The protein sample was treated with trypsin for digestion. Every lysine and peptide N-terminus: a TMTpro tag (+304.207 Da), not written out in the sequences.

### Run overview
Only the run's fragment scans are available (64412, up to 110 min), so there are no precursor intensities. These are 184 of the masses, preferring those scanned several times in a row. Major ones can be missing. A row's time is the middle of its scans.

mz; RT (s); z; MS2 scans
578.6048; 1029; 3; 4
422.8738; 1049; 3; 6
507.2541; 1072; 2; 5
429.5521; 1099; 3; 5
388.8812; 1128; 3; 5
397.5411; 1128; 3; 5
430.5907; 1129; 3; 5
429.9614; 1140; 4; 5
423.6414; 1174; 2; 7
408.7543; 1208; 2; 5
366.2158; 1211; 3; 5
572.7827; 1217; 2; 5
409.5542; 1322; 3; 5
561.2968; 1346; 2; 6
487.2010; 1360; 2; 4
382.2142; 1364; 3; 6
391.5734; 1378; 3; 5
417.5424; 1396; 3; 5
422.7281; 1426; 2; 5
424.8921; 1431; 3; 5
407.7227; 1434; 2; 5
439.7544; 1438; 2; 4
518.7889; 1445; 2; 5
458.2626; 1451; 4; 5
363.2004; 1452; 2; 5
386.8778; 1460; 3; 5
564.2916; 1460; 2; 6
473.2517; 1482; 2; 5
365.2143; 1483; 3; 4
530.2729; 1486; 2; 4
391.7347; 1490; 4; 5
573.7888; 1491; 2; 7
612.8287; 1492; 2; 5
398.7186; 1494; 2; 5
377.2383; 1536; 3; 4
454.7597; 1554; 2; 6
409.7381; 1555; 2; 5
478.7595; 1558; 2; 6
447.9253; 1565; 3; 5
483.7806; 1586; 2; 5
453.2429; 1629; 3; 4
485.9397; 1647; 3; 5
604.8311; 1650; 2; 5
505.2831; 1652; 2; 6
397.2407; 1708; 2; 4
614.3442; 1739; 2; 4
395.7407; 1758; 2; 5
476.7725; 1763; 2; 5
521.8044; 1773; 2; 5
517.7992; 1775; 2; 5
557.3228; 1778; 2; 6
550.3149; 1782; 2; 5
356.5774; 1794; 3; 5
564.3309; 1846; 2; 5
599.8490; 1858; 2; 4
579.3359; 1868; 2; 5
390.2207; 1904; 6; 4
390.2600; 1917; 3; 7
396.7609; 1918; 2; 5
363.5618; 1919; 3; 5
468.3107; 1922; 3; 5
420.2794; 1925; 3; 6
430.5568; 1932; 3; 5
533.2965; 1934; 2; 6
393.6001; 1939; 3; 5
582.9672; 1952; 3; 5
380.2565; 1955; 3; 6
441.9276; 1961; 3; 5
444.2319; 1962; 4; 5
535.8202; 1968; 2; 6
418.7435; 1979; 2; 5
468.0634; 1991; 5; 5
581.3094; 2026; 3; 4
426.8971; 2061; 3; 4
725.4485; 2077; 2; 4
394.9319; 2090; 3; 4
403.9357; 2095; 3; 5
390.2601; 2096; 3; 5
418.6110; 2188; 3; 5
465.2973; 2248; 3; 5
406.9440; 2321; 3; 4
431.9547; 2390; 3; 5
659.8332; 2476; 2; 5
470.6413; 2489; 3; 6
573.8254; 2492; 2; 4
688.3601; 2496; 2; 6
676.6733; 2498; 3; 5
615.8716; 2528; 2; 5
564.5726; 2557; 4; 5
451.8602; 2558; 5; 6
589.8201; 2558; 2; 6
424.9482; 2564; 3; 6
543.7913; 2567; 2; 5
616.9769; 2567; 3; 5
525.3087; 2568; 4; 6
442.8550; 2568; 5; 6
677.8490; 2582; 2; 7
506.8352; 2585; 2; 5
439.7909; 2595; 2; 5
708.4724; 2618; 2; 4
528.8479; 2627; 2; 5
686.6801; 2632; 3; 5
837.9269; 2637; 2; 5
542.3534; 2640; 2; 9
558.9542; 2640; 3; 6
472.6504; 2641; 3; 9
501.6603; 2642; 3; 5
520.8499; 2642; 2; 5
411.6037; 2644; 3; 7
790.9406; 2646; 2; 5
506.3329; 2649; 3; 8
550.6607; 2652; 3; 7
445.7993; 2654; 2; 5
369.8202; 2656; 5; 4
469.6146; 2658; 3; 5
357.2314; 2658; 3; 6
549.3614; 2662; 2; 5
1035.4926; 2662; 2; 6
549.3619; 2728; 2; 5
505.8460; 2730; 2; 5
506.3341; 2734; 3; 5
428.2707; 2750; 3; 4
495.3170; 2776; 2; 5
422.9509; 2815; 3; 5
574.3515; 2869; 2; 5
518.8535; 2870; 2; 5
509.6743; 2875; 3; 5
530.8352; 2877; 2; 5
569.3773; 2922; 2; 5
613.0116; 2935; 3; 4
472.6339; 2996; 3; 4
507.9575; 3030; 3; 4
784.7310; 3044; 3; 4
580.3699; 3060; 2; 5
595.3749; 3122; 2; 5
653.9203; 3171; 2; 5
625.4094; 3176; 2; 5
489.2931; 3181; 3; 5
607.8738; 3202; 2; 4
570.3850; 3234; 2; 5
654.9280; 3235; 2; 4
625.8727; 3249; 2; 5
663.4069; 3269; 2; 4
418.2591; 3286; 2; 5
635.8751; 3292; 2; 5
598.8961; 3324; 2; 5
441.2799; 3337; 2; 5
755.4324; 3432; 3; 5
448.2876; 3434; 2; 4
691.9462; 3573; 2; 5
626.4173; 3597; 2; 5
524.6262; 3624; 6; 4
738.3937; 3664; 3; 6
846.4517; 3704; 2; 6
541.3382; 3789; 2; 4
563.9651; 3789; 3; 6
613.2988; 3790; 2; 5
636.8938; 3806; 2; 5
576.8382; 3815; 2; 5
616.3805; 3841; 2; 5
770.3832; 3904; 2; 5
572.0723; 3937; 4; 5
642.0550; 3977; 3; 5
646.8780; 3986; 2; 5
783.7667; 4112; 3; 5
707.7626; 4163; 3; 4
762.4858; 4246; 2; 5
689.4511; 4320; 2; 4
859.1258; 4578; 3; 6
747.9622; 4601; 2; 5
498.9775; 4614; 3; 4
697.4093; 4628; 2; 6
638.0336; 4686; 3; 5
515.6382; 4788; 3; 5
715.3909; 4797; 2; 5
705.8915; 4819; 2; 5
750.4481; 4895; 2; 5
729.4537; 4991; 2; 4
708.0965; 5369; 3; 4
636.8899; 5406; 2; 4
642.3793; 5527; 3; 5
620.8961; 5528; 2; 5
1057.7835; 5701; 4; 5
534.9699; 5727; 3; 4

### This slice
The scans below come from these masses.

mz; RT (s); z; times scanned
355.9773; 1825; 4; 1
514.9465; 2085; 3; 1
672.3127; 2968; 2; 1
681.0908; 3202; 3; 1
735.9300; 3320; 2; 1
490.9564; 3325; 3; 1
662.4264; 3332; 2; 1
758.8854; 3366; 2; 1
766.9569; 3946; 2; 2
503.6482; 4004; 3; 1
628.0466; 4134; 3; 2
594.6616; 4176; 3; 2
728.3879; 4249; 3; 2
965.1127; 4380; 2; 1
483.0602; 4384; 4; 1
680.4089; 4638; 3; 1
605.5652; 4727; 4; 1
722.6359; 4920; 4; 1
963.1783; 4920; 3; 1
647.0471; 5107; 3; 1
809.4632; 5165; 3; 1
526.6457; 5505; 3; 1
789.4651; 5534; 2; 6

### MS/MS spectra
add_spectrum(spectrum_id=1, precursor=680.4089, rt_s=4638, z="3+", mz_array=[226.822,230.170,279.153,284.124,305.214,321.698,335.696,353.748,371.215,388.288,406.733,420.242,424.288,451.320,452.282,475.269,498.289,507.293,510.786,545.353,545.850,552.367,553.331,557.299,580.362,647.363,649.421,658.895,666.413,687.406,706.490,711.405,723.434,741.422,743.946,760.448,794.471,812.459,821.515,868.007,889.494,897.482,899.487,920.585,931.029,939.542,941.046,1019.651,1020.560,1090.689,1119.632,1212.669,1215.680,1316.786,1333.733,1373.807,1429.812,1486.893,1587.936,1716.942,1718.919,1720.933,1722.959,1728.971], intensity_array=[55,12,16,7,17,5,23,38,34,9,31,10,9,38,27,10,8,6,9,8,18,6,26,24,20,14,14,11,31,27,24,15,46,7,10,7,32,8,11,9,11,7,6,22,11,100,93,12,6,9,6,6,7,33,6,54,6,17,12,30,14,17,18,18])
Leading candidate: FTLGPEAVVDKVR, probability 99%
Peak assignments:
GPE internal 284.12
whole tag 305.21
y3++ 353.75
a1 424.29
b1 452.28
y7++ 545.85
b2 553.33
y9++ 658.90
b3 666.41
y10++ 687.41
y3 706.49
b4 723.43
y11++ 743.95
y12++ 794.47
y4 821.52
y5 920.59
y6 1019.65
b7 1020.56
y7 1090.69
b8 1119.63
y9 1316.79
b10 1333.73
y10 1373.81
y11 1486.89
y12 1587.94
Apparently also in the isolation window: DHLAALSQWMEK (3+), giving y1 451.32, b2 557.30, y2 580.36, y3 711.41, b4 741.42, b5 812.46, y4 897.48

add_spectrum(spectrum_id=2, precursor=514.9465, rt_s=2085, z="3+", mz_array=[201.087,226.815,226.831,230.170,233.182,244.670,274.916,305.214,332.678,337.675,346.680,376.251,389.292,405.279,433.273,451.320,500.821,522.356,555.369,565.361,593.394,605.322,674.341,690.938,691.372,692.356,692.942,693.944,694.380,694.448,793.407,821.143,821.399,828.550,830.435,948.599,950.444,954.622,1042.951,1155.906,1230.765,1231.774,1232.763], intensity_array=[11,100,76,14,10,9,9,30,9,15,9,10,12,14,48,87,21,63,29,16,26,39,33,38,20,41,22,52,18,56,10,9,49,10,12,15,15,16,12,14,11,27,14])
Leading candidate: AGDGSEEAAK, probability 99%
Peak assignments:
whole tag 305.21
b1 376.25
a2 405.28
b2 433.27
y1 451.32
y2 522.36
y3 593.39
b4 605.32
b5-H2O 674.34
b5 692.36
a6 793.41
b6 821.40
b7 950.44

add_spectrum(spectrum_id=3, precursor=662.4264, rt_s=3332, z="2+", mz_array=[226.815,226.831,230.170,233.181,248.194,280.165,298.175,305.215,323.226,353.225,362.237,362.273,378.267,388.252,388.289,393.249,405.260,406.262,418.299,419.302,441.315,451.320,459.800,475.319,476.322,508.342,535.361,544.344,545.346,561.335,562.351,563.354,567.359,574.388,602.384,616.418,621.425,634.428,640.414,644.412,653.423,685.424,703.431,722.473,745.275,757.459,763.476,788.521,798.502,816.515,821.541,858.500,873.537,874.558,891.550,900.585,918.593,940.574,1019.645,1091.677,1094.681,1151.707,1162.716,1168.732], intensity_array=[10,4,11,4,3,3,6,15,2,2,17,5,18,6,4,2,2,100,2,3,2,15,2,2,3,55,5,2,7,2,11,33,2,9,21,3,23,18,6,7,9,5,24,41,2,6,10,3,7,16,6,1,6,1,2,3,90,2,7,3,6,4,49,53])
Leading candidate: TPVTIGK, probability 99%
Peak assignments:
PVT-H2O internal 280.17
PVT internal 298.18
whole tag 305.22
y4-NH3++ 353.23
a1 378.27
b1 406.26
y1 451.32
y6++ 459.80
a2 475.32
y2 508.34
a3 574.39
b3 602.38
y3 621.43
precursor-H2O++ 653.42
b4-H2O 685.42
b4 703.43
y4 722.47
a5 788.52
b5-H2O 798.50
b5 816.52
y5 821.54
b6 873.54
y6-H2O 900.59
y6 918.59

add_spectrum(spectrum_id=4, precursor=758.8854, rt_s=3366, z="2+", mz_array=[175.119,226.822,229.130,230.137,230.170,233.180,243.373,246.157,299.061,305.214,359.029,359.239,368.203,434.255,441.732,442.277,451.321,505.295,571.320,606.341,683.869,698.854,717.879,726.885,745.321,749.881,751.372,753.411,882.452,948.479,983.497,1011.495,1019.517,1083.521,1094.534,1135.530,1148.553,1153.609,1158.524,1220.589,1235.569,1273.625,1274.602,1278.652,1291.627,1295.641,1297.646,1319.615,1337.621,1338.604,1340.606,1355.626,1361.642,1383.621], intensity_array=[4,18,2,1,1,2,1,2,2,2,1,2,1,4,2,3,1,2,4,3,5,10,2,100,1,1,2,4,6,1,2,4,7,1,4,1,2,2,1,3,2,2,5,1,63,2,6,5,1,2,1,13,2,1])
Leading candidate: Q[Deamidated]ATFEEM[Oxidation]IAR, probability 90%
Peak assignments:
y1 175.12
y2-NH3 229.13
y2 246.16
whole tag 305.21
y3 359.24
b1 434.26
y4-CH4SO 442.28
b2 505.30
y5-CH4SO 571.32
b3 606.34
precursor-CH4SO++ 726.89
precursor-H2O++ 749.88
b4 753.41
b5 882.45
y8-CH4SO 948.48
a6 983.50
b6 1011.50
y9-CH4SO 1019.52
y9 1083.52
b7-CH4SO 1094.53
b7 1158.52
b9-CH4SO 1278.65

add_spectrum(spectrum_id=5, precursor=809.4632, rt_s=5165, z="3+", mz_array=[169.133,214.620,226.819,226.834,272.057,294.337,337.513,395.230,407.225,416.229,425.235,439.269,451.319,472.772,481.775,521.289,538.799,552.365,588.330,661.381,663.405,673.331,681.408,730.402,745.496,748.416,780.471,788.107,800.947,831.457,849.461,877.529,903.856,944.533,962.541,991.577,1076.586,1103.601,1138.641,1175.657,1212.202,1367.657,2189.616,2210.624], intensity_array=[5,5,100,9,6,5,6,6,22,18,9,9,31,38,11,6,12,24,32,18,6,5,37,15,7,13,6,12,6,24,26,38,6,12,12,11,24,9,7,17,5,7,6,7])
Leading candidate: GVAESTINVIFNPVETK, probability 99%
Peak assignments:
y5++ 439.27
y1 451.32
y2 552.37
b4 661.38
y3 681.41
b5-H2O 730.40
b5 748.42
y4 780.47
b6-H2O 831.46
b6 849.46
y5 877.53
b7-H2O 944.53
b7 962.54
y6 991.58
b8 1076.59
y7 1138.64
b9 1175.66

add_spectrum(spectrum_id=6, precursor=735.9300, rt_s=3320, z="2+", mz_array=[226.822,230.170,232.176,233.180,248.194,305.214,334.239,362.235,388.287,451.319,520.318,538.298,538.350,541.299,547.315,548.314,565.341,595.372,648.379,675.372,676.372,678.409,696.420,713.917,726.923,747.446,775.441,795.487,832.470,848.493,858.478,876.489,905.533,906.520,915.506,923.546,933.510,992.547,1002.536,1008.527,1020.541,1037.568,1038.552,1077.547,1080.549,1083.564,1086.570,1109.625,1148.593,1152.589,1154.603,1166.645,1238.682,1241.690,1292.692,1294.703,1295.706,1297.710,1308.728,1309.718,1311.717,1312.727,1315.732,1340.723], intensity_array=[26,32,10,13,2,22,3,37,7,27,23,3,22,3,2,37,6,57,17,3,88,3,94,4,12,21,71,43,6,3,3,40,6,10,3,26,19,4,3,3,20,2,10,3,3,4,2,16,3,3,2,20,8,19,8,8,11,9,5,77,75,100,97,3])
Leading candidate: GWQVTGSK, probability 99%
Peak assignments:
whole tag 305.21
a1 334.24
b1 362.24
y1 451.32
a2 520.32
y2 538.35
b2 548.31
y3 595.37
a3 648.38
b3 676.37
y4-H2O 678.41
y4 696.42
precursor-H2O++ 726.92
a4 747.45
b4 775.44
y5 795.49
a5 848.49
b5-H2O 858.48
b5 876.49
y6-H2O 905.53
y6-NH3 906.52
b6-H2O 915.51
y6 923.55
b6 933.51
a7 992.55
b7-H2O 1002.54
b7 1020.54
y7 1109.63

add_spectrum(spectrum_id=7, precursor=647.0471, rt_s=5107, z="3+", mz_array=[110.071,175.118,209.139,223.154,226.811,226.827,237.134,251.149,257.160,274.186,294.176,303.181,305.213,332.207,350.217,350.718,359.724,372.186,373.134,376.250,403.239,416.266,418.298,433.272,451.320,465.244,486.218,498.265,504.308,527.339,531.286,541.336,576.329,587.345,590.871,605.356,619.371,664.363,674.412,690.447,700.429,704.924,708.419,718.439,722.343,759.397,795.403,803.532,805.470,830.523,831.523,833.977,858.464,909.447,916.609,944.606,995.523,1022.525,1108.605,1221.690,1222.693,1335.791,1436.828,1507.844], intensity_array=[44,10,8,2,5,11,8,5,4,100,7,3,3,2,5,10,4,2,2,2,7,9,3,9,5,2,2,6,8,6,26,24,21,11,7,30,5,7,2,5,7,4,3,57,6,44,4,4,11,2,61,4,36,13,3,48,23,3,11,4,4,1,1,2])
Leading candidate: QATLLLHVIDAADVR, probability 99%
Peak assignments:
immonium H 110.07
y1 175.12
HV-CO internal 209.14
LH-CO internal 223.15
HV internal 237.13
LH internal 251.15
y2-NH3 257.16
y2 274.19
whole tag 305.21
LHV internal 350.22
y3-NH3 372.19
DAAD internal 373.13
b1 433.27
HVID internal 465.24
y9++ 498.27
b2 504.31
y5 531.29
b7++ 541.34
b3-H2O 587.35
b8++ 590.87
b3 605.36
a4 690.45
b4-H2O 700.43
b10++ 704.92
b4 718.44
y7 759.40
a5 803.53
b5 831.52
y8 858.46
a6 916.61
b6 944.61
y9 995.52
y10 1108.61
y11 1221.69
y11 M+1 1222.69

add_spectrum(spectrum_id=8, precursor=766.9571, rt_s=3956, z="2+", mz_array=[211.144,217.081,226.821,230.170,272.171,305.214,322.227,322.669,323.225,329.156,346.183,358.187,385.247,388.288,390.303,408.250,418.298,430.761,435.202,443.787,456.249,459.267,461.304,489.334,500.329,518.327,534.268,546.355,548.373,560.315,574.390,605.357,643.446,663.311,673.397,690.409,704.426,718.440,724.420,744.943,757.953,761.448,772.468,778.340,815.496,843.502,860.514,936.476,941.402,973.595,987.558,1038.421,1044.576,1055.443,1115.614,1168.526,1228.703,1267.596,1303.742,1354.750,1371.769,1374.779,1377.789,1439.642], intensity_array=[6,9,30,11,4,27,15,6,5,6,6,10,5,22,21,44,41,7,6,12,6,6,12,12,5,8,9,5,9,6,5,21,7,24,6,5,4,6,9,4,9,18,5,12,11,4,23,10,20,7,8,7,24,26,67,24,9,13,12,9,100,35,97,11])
Leading candidate: IAGGSAVITLGGGR, probability 99%
Peak assignments:
whole tag 305.21
y4-NH3 329.16
y4 346.18
AVIT internal 385.25
a1 390.30
b1 418.30
y5 459.27
b2 489.33
b3 546.36
y6 560.32
y7 673.40
b5 690.41
precursor-H2O++ 757.95
b6 761.45
y8 772.47
y9 843.50
b7 860.51
b8 973.60
y11 987.56
y12 1044.58
y13 1115.61

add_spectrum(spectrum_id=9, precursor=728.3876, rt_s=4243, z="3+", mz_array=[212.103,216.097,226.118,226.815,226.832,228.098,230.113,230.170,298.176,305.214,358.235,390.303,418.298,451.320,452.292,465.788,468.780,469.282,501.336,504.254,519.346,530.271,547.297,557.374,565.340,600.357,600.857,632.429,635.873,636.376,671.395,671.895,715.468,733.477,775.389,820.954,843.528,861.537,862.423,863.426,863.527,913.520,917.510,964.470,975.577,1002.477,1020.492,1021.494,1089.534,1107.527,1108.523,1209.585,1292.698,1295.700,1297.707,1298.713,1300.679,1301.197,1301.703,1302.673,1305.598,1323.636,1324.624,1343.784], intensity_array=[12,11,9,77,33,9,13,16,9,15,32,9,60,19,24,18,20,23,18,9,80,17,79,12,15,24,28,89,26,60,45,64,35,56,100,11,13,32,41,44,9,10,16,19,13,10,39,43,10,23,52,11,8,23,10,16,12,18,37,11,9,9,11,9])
Leading candidate: ITLTQNTSGTSPMPQFR, probability 99%
Peak assignments:
TQ-H2O internal 212.10
NT internal 216.10
PQ internal 226.12
TQ internal 230.11
whole tag 305.21
a1 390.30
b1 418.30
b2-H2O 501.34
b2 519.35
y4-NH3 530.27
y4 547.30
b3 632.43
b4-H2O 715.47
b4 733.48
y6 775.39
b5-H2O 843.53
b5 861.54
y7 862.42
y7 M+1 863.43
b6 975.58
y9-H2O 1002.48
y9 1020.49
y9 M+1 1021.49
y10 1107.53
y12-NH3 1305.60

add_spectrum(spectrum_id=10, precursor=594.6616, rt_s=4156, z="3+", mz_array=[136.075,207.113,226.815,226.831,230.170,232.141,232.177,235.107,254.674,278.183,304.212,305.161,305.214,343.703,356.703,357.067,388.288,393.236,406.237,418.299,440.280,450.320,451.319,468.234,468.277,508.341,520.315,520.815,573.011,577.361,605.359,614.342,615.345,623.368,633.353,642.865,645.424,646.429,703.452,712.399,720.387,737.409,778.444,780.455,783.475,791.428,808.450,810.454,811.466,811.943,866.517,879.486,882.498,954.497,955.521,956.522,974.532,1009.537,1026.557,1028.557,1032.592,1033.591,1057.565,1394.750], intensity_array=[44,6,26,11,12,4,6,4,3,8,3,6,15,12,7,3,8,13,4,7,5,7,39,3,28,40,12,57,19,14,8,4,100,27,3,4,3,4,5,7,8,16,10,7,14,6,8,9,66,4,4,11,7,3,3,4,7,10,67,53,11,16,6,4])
Leading candidate: YFPVYANDGK, probability 99%
Peak assignments:
immonium Y 136.08
YA-CO internal 207.11
YA internal 235.11
y2++ 254.67
whole tag 305.21
a1 440.28
y1 451.32
b1 468.28
y2 508.34
y3-H2O 605.36
b2 615.35
y3 623.37
b3 712.40
y4-NH3 720.39
y4 737.41
a4 783.48
y5-NH3 791.43
y5 808.45
b4 811.47
b5-H2O 956.52
b5 974.53

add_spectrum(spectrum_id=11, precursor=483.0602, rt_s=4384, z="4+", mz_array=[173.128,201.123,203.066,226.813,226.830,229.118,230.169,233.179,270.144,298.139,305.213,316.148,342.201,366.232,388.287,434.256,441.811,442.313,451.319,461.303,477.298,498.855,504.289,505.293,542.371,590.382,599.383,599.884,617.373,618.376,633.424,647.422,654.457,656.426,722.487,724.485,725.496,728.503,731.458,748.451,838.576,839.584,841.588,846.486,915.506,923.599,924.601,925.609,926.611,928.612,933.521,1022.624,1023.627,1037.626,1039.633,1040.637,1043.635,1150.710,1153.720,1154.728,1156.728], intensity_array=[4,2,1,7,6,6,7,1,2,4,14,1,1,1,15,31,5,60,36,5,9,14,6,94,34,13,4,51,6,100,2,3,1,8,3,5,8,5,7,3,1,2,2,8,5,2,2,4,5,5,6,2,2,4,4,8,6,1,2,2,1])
Leading candidate: EALLDSLKK, probability 99%
Peak assignments:
SL-CO internal 173.13
SL internal 201.12
DS internal 203.07
LD internal 229.12
LDS-H2O internal 298.14
whole tag 305.21
LDS internal 316.15
LLD internal 342.20
b1 434.26
y2++ 442.31
y1 451.32
a2 477.30
y3++ 498.86
b2 505.29
y4++ 542.37
a3 590.38
y5++ 599.88
b3 618.38
SLK internal 633.42
y6-H2O++ 647.42
y6++ 656.43
b4 731.46
DSLK internal 748.45
b5 846.49
b6-H2O 915.51
b6 933.52

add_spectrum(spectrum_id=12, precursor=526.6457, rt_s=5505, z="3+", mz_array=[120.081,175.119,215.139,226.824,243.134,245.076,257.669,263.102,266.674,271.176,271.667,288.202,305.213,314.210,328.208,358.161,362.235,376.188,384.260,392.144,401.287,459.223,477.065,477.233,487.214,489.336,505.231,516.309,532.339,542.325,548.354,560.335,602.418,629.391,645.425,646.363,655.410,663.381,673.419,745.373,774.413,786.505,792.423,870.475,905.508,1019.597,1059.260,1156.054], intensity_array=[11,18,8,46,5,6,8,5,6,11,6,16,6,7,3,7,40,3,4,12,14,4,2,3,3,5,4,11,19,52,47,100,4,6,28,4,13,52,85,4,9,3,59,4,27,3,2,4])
Leading candidate: GPTLLEDFILR, probability 99%
Peak assignments:
immonium F 120.08
y1 175.12
TL internal 215.14
LE internal 243.13
ED internal 245.08
DF internal 263.10
y2-NH3 271.18
y2 288.20
whole tag 305.21
LED internal 358.16
b1 362.24
DFI internal 376.19
y3-NH3 384.26
EDF internal 392.14
y3 401.29
LEDF internal 505.23
a3 532.34
b3-H2O 542.33
y4 548.35
b3 560.34
a4 645.43
b4-H2O 655.41
y5 663.38
b4 673.42
y6-H2O 774.41
b5 786.51
y6 792.42
y7 905.51

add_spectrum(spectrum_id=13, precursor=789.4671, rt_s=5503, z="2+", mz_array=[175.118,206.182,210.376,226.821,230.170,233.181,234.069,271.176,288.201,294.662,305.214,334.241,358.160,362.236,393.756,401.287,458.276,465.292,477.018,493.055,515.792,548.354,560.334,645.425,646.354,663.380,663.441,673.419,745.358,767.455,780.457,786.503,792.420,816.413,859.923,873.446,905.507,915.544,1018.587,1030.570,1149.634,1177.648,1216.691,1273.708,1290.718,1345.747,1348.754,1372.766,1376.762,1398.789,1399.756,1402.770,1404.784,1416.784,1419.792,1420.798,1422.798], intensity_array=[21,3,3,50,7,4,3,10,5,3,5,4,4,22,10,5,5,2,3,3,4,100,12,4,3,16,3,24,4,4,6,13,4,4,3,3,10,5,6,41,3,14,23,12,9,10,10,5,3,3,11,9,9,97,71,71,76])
Same neutral mass as scan 12, in a different charge state and at about the same time. Shared peaks include that scan's b5, y1, y2, y3, y4, y5, y6 and y7.
Leading candidate: GPTLLEDFILR, probability 99%
Peak assignments:
y1 175.12
y2-NH3 271.18
y2 288.20
whole tag 305.21
a1 334.24
LED internal 358.16
b1 362.24
y3 401.29
y4 548.35
b3 560.33
a4 645.43
y5-NH3 646.35
y5 663.38
b4 673.42
precursor-H2O++ 780.46
b5 786.50
y6 792.42
y7 905.51
b6 915.54
y8 1018.59
b7 1030.57
b8 1177.65
y10 1216.69
b9 1290.72

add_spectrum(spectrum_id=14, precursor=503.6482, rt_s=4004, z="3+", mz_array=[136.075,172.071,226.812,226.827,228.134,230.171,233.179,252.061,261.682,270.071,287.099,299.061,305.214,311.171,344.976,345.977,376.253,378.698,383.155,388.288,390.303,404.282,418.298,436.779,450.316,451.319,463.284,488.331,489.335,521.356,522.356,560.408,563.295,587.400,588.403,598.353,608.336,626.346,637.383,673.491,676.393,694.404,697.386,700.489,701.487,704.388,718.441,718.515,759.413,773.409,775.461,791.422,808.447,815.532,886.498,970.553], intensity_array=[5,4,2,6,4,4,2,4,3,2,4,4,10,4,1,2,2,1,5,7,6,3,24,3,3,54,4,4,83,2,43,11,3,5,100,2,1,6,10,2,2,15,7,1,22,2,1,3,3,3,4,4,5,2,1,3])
Leading candidate: LAVLNGDAK, probability 99%
Peak assignments:
NG internal 172.07
LN internal 228.13
y2++ 261.68
NGD internal 287.10
whole tag 305.21
a1 390.30
b1 418.30
y1 451.32
b2 489.34
y2 522.36
a3 560.41
b3 588.40
y3 637.38
a4 673.49
y4-H2O 676.39
y4 694.40
b4 701.49
y5-NH3 791.42
y5 808.45
b5 815.53
b7-NH3 970.55

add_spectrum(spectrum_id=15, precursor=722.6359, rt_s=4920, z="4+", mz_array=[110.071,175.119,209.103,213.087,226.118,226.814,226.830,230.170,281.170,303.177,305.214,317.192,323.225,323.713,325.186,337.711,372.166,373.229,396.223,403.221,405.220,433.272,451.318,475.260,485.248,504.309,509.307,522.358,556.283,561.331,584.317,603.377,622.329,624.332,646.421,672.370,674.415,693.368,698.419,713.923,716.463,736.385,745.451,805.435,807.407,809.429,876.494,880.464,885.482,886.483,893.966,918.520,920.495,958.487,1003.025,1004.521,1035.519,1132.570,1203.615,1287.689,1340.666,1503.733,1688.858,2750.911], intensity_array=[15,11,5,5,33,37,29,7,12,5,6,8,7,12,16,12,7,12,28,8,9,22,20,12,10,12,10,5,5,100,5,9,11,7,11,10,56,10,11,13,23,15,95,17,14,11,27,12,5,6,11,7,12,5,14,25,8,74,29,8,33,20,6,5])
Leading candidate: QAGIAMPQVAIYHAPDINAFATGAR, probability 99%
Peak assignments:
immonium H 110.07
y1 175.12
HA internal 209.10
PD internal 213.09
PQ internal 226.12
y3 303.18
whole tag 305.21
PQV internal 325.19
YHA internal 372.17
PQVA internal 396.22
b1 433.27
y5 475.26
AIYH internal 485.25
b2 504.31
PQVAI internal 509.31
b3 561.33
y6 622.33
a4 646.42
PQVAIY internal 672.37
b4 674.42
y7 693.37
b5 745.45
y8 807.41
b6 876.49
y17++ 893.97
y9 920.50
y10 1035.52
y11 1132.57
y12 1203.62
y13 1340.67
y14 1503.73

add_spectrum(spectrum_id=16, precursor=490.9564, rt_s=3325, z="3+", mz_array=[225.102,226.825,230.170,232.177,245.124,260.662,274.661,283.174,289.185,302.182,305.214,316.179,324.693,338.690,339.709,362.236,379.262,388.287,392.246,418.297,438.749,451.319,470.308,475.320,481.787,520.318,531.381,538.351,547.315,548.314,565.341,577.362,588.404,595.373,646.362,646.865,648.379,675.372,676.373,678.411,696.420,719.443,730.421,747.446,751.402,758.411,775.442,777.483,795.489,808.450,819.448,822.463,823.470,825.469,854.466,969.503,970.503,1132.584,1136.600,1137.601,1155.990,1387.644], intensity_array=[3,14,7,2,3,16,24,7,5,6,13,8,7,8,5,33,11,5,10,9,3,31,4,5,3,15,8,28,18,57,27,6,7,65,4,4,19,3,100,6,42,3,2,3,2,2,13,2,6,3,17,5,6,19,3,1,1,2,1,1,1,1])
The same neutral mass as scan 6, at another charge and at about the same time. The peaks in common include that scan's b2, b3, b4, y1, y2, y3, y4 and y5.
Leading candidate: GWQVTGSK, probability 99%
Peak assignments:
y3-H2O++ 289.19
whole tag 305.21
y4-H2O++ 339.71
b1 362.24
y1 451.32
a2 520.32
y2 538.35
b2 548.31
y3-H2O 577.36
y3 595.37
a3 648.38
b3 676.37
y4-H2O 678.41
y4 696.42
a4 747.45
b4-NH3 758.41
b4 775.44
y5-H2O 777.48
y5 795.49

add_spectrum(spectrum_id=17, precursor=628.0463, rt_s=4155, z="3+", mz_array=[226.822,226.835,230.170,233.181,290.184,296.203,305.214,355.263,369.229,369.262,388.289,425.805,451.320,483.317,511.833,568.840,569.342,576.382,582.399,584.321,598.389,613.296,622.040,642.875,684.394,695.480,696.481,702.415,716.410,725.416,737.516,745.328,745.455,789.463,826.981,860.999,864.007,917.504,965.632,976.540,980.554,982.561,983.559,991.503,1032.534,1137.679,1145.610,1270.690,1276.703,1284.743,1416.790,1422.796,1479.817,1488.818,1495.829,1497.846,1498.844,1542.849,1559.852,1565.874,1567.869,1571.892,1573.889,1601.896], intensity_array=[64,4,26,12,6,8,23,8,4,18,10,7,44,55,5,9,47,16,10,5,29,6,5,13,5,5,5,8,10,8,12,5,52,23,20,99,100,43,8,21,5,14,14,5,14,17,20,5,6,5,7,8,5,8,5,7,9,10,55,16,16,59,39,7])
Leading candidate: KIDGDFFK, probability 99%
Peak assignments:
whole tag 305.21
b1++ 369.26
b2++ 425.81
y1 451.32
b3++ 483.32
b4++ 511.83
b5++ 569.34
y2 598.39
precursor-H2O+++ 622.04
b6++ 642.88
b7++ 716.41
b1 737.52
y3 745.46
y5 917.50
b3 965.63
y6 1032.53
b5 1137.68
y7 1145.61
b6 1284.74

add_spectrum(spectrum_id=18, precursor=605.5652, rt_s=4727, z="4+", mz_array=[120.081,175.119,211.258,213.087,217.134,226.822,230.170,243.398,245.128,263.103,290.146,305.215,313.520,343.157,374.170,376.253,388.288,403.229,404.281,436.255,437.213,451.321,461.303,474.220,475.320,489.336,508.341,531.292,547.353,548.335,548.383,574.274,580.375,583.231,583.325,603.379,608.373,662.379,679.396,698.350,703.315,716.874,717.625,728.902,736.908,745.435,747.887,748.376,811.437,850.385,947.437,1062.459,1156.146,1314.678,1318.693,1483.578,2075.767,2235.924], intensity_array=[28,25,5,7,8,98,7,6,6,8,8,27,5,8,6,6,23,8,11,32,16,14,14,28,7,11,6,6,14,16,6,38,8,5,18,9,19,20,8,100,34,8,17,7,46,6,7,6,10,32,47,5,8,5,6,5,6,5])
Leading candidate: MFDINKDPFEHFDR, probability 99%
Peak assignments:
immonium F 120.08
y1 175.12
DP internal 213.09
PF-CO internal 217.13
PF internal 245.13
FD internal 263.10
y2 290.15
whole tag 305.22
y5-H2O++ 343.16
PFE internal 374.17
b1 436.26
y3 437.21
y7++ 474.22
NK internal 547.35
KD internal 548.34
y4 574.27
b2 583.33
NKD internal 662.38
b6++ 679.40
b3 698.35
y5 703.32
b7++ 736.91
y9++ 747.89
b4 811.44
y6 850.39
y7 947.44
y8 1062.46

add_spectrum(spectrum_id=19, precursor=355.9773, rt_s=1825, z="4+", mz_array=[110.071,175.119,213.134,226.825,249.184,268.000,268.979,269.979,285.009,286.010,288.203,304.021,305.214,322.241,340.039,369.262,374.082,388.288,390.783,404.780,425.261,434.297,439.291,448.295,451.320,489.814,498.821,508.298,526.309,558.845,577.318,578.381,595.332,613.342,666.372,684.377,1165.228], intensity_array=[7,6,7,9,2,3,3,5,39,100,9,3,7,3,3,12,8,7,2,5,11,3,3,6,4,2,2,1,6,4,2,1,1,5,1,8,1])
Leading candidate: KASTHLR, probability 99%
Peak assignments:
immonium H 110.07
y1 175.12
y3++ 213.13
y2 288.20
whole tag 305.21
b1++ 369.26
b2++ 404.78
y3 425.26
b3-H2O++ 439.29
b3++ 448.30
b4-H2O++ 489.81
b4++ 498.82
y4-H2O 508.30
y4 526.31
y5-H2O 595.33
y5 613.34
y6-H2O 666.37
y6 684.38

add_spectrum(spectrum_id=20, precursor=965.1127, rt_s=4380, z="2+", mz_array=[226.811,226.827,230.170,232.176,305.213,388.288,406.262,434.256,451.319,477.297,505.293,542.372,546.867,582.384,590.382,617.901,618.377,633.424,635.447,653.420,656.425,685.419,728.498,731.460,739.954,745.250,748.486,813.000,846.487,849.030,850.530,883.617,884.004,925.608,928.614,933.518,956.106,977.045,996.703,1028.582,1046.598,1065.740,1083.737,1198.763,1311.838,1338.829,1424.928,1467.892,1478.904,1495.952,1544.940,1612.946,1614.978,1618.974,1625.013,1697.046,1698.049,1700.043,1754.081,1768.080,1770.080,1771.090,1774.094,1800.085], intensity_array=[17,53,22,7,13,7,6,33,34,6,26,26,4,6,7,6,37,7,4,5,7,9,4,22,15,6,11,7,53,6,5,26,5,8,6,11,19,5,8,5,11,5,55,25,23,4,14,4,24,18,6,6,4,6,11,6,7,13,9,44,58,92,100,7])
Same neutral mass as scan 11, at another charge and at about the same time. Recurring here: scan 11's b2, b3, b4, b5, b6, y1, y4++ and y6++.
Leading candidate: EALLDSLKK, probability 99%
Peak assignments:
whole tag 305.21
a1 406.26
b1 434.26
y1 451.32
a2 477.30
b2 505.29
y4++ 542.37
a3 590.38
b3 618.38
SLK internal 633.42
y6++ 656.43
b4 731.46
b8++ 739.95
y8++ 748.49
b5 846.49
y2 883.62
b6 933.52
precursor-H2O++ 956.11
y3 996.70
b7-H2O 1028.58
b7 1046.60
y4 1083.74
y5 1198.76
y6 1311.84
y7 1424.93
b8 1478.90
y8 1495.95

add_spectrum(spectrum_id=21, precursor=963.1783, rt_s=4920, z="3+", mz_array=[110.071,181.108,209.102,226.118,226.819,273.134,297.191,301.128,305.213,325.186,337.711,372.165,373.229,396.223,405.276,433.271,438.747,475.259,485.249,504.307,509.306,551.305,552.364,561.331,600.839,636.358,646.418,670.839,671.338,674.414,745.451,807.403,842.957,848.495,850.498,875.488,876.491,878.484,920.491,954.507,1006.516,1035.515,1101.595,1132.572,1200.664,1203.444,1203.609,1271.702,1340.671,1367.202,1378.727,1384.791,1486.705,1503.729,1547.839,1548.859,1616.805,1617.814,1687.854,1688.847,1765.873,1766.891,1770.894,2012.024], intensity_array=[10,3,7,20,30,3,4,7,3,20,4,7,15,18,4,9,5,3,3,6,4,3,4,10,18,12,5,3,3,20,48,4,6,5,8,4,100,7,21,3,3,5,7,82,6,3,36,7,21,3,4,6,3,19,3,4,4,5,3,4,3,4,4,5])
Same neutral mass as scan 15, in a different charge state and at about the same time. The peaks in common include scan 15's y5, y8, y9, y10, y11, y12, y13 and y14.
Leading candidate: QAGIAMPQVAIYHAPDINAFATGAR, probability 99%
Peak assignments:
immonium H 110.07
HA-CO internal 181.11
HA internal 209.10
PQ internal 226.12
YH-CO internal 273.13
YH internal 301.13
whole tag 305.21
PQV internal 325.19
YHA internal 372.17
PQVA internal 396.22
a1 405.28
b1 433.27
y5 475.26
AIYH internal 485.25
b2 504.31
PQVAI internal 509.31
b3 561.33
a4 646.42
y13++ 670.84
y13++ M+1 671.34
b4 674.41
b5 745.45
y8 807.40
b13++ 842.96
a6 848.50
b6 876.49
b14++ 878.48
y9 920.49
y19++ 1006.52
y10 1035.52
b8 1101.60
y11 1132.57
b9 1200.66
y12 1203.61
b10 1271.70
y13 1340.67
b11 1384.79
y14-NH3 1486.71
y14 1503.73
b12 1547.84
y15 1616.81
y15 M+1 1617.81
y16 1687.85
y16 M+1 1688.85
y19 2012.02

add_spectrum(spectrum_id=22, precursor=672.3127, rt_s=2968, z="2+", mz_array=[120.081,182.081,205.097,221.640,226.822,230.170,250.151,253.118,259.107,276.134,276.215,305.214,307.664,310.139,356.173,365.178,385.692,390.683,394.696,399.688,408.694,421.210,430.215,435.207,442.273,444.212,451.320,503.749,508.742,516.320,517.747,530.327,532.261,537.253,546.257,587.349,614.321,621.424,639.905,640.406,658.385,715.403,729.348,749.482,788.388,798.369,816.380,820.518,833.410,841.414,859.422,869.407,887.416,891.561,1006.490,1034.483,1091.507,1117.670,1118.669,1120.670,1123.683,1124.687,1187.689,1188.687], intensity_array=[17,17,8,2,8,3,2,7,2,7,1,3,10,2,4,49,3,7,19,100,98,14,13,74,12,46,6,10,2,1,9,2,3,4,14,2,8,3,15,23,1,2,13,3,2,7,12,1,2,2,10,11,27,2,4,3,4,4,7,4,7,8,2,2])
Leading candidate: HGDDSAFGAY, probability 99%
Peak assignments:
immonium F 120.08
y1 182.08
FG internal 205.10
y2 253.12
AFG internal 276.13
whole tag 305.21
y3 310.14
b5-H2O++ 399.69
b5++ 408.69
b6-H2O++ 435.21
b1 442.27
b6++ 444.21
b7-H2O++ 508.74
b7++ 517.75
b8-H2O++ 537.25
b8++ 546.26
b3 614.32
b4 729.35
a5 788.39
b5-H2O 798.37
b5 816.38
a6 859.42
b6-H2O 869.41
b6 887.42
a7 1006.49
b7 1034.48
b8 1091.51

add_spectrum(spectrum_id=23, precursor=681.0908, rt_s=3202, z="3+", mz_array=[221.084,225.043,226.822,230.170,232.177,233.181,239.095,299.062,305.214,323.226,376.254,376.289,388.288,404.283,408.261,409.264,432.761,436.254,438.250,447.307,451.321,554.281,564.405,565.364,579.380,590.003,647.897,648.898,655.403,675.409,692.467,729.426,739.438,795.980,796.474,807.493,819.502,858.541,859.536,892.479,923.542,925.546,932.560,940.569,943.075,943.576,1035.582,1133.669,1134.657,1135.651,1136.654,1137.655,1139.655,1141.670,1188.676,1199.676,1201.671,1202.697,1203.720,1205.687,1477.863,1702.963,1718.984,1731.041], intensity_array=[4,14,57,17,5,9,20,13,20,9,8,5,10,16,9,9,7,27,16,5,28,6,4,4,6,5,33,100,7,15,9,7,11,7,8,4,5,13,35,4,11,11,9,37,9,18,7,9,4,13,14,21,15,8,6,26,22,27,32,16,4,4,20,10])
Leading candidate: VGKINNDQIK, probability 90%
Peak assignments:
whole tag 305.21
a1 376.29
b1 404.28
b3++ 447.31
y1 451.32
y2 564.41
b7++ 675.41
y3 692.47
b8++ 739.44
b9++ 795.98
b9++ M+1 796.47
y4 807.49
y9++ 819.50
y6 1035.58
b8 1477.86

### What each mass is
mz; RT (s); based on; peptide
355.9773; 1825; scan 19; KASTHLR
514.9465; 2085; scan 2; AGDGSEEAAK
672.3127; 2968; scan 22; HGDDSAFGAY
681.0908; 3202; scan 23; VGKINNDQIK
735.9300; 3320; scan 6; GWQVTGSK
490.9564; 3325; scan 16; GWQVTGSK
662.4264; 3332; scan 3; TPVTIGK
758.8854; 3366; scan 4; Q[Deamidated]ATFEEM[Oxidation]IAR
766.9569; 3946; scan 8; IAGGSAVITLGGGR
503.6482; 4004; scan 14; LAVLNGDAK
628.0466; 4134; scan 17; KIDGDFFK
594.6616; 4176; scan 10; YFPVYANDGK
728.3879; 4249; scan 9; ITLTQNTSGTSPMPQFR
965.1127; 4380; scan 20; EALLDSLKK
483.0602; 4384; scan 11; EALLDSLKK
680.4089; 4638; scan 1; FTLGPEAVVDKVR
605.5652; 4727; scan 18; MFDINKDPFEHFDR
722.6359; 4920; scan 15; QAGIAMPQVAIYHAPDINAFATGAR
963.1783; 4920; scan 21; QAGIAMPQVAIYHAPDINAFATGAR
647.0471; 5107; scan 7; QATLLLHVIDAADVR
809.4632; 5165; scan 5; GVAESTINVIFNPVETK
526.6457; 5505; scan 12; GPTLLEDFILR
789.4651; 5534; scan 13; GPTLLEDFILR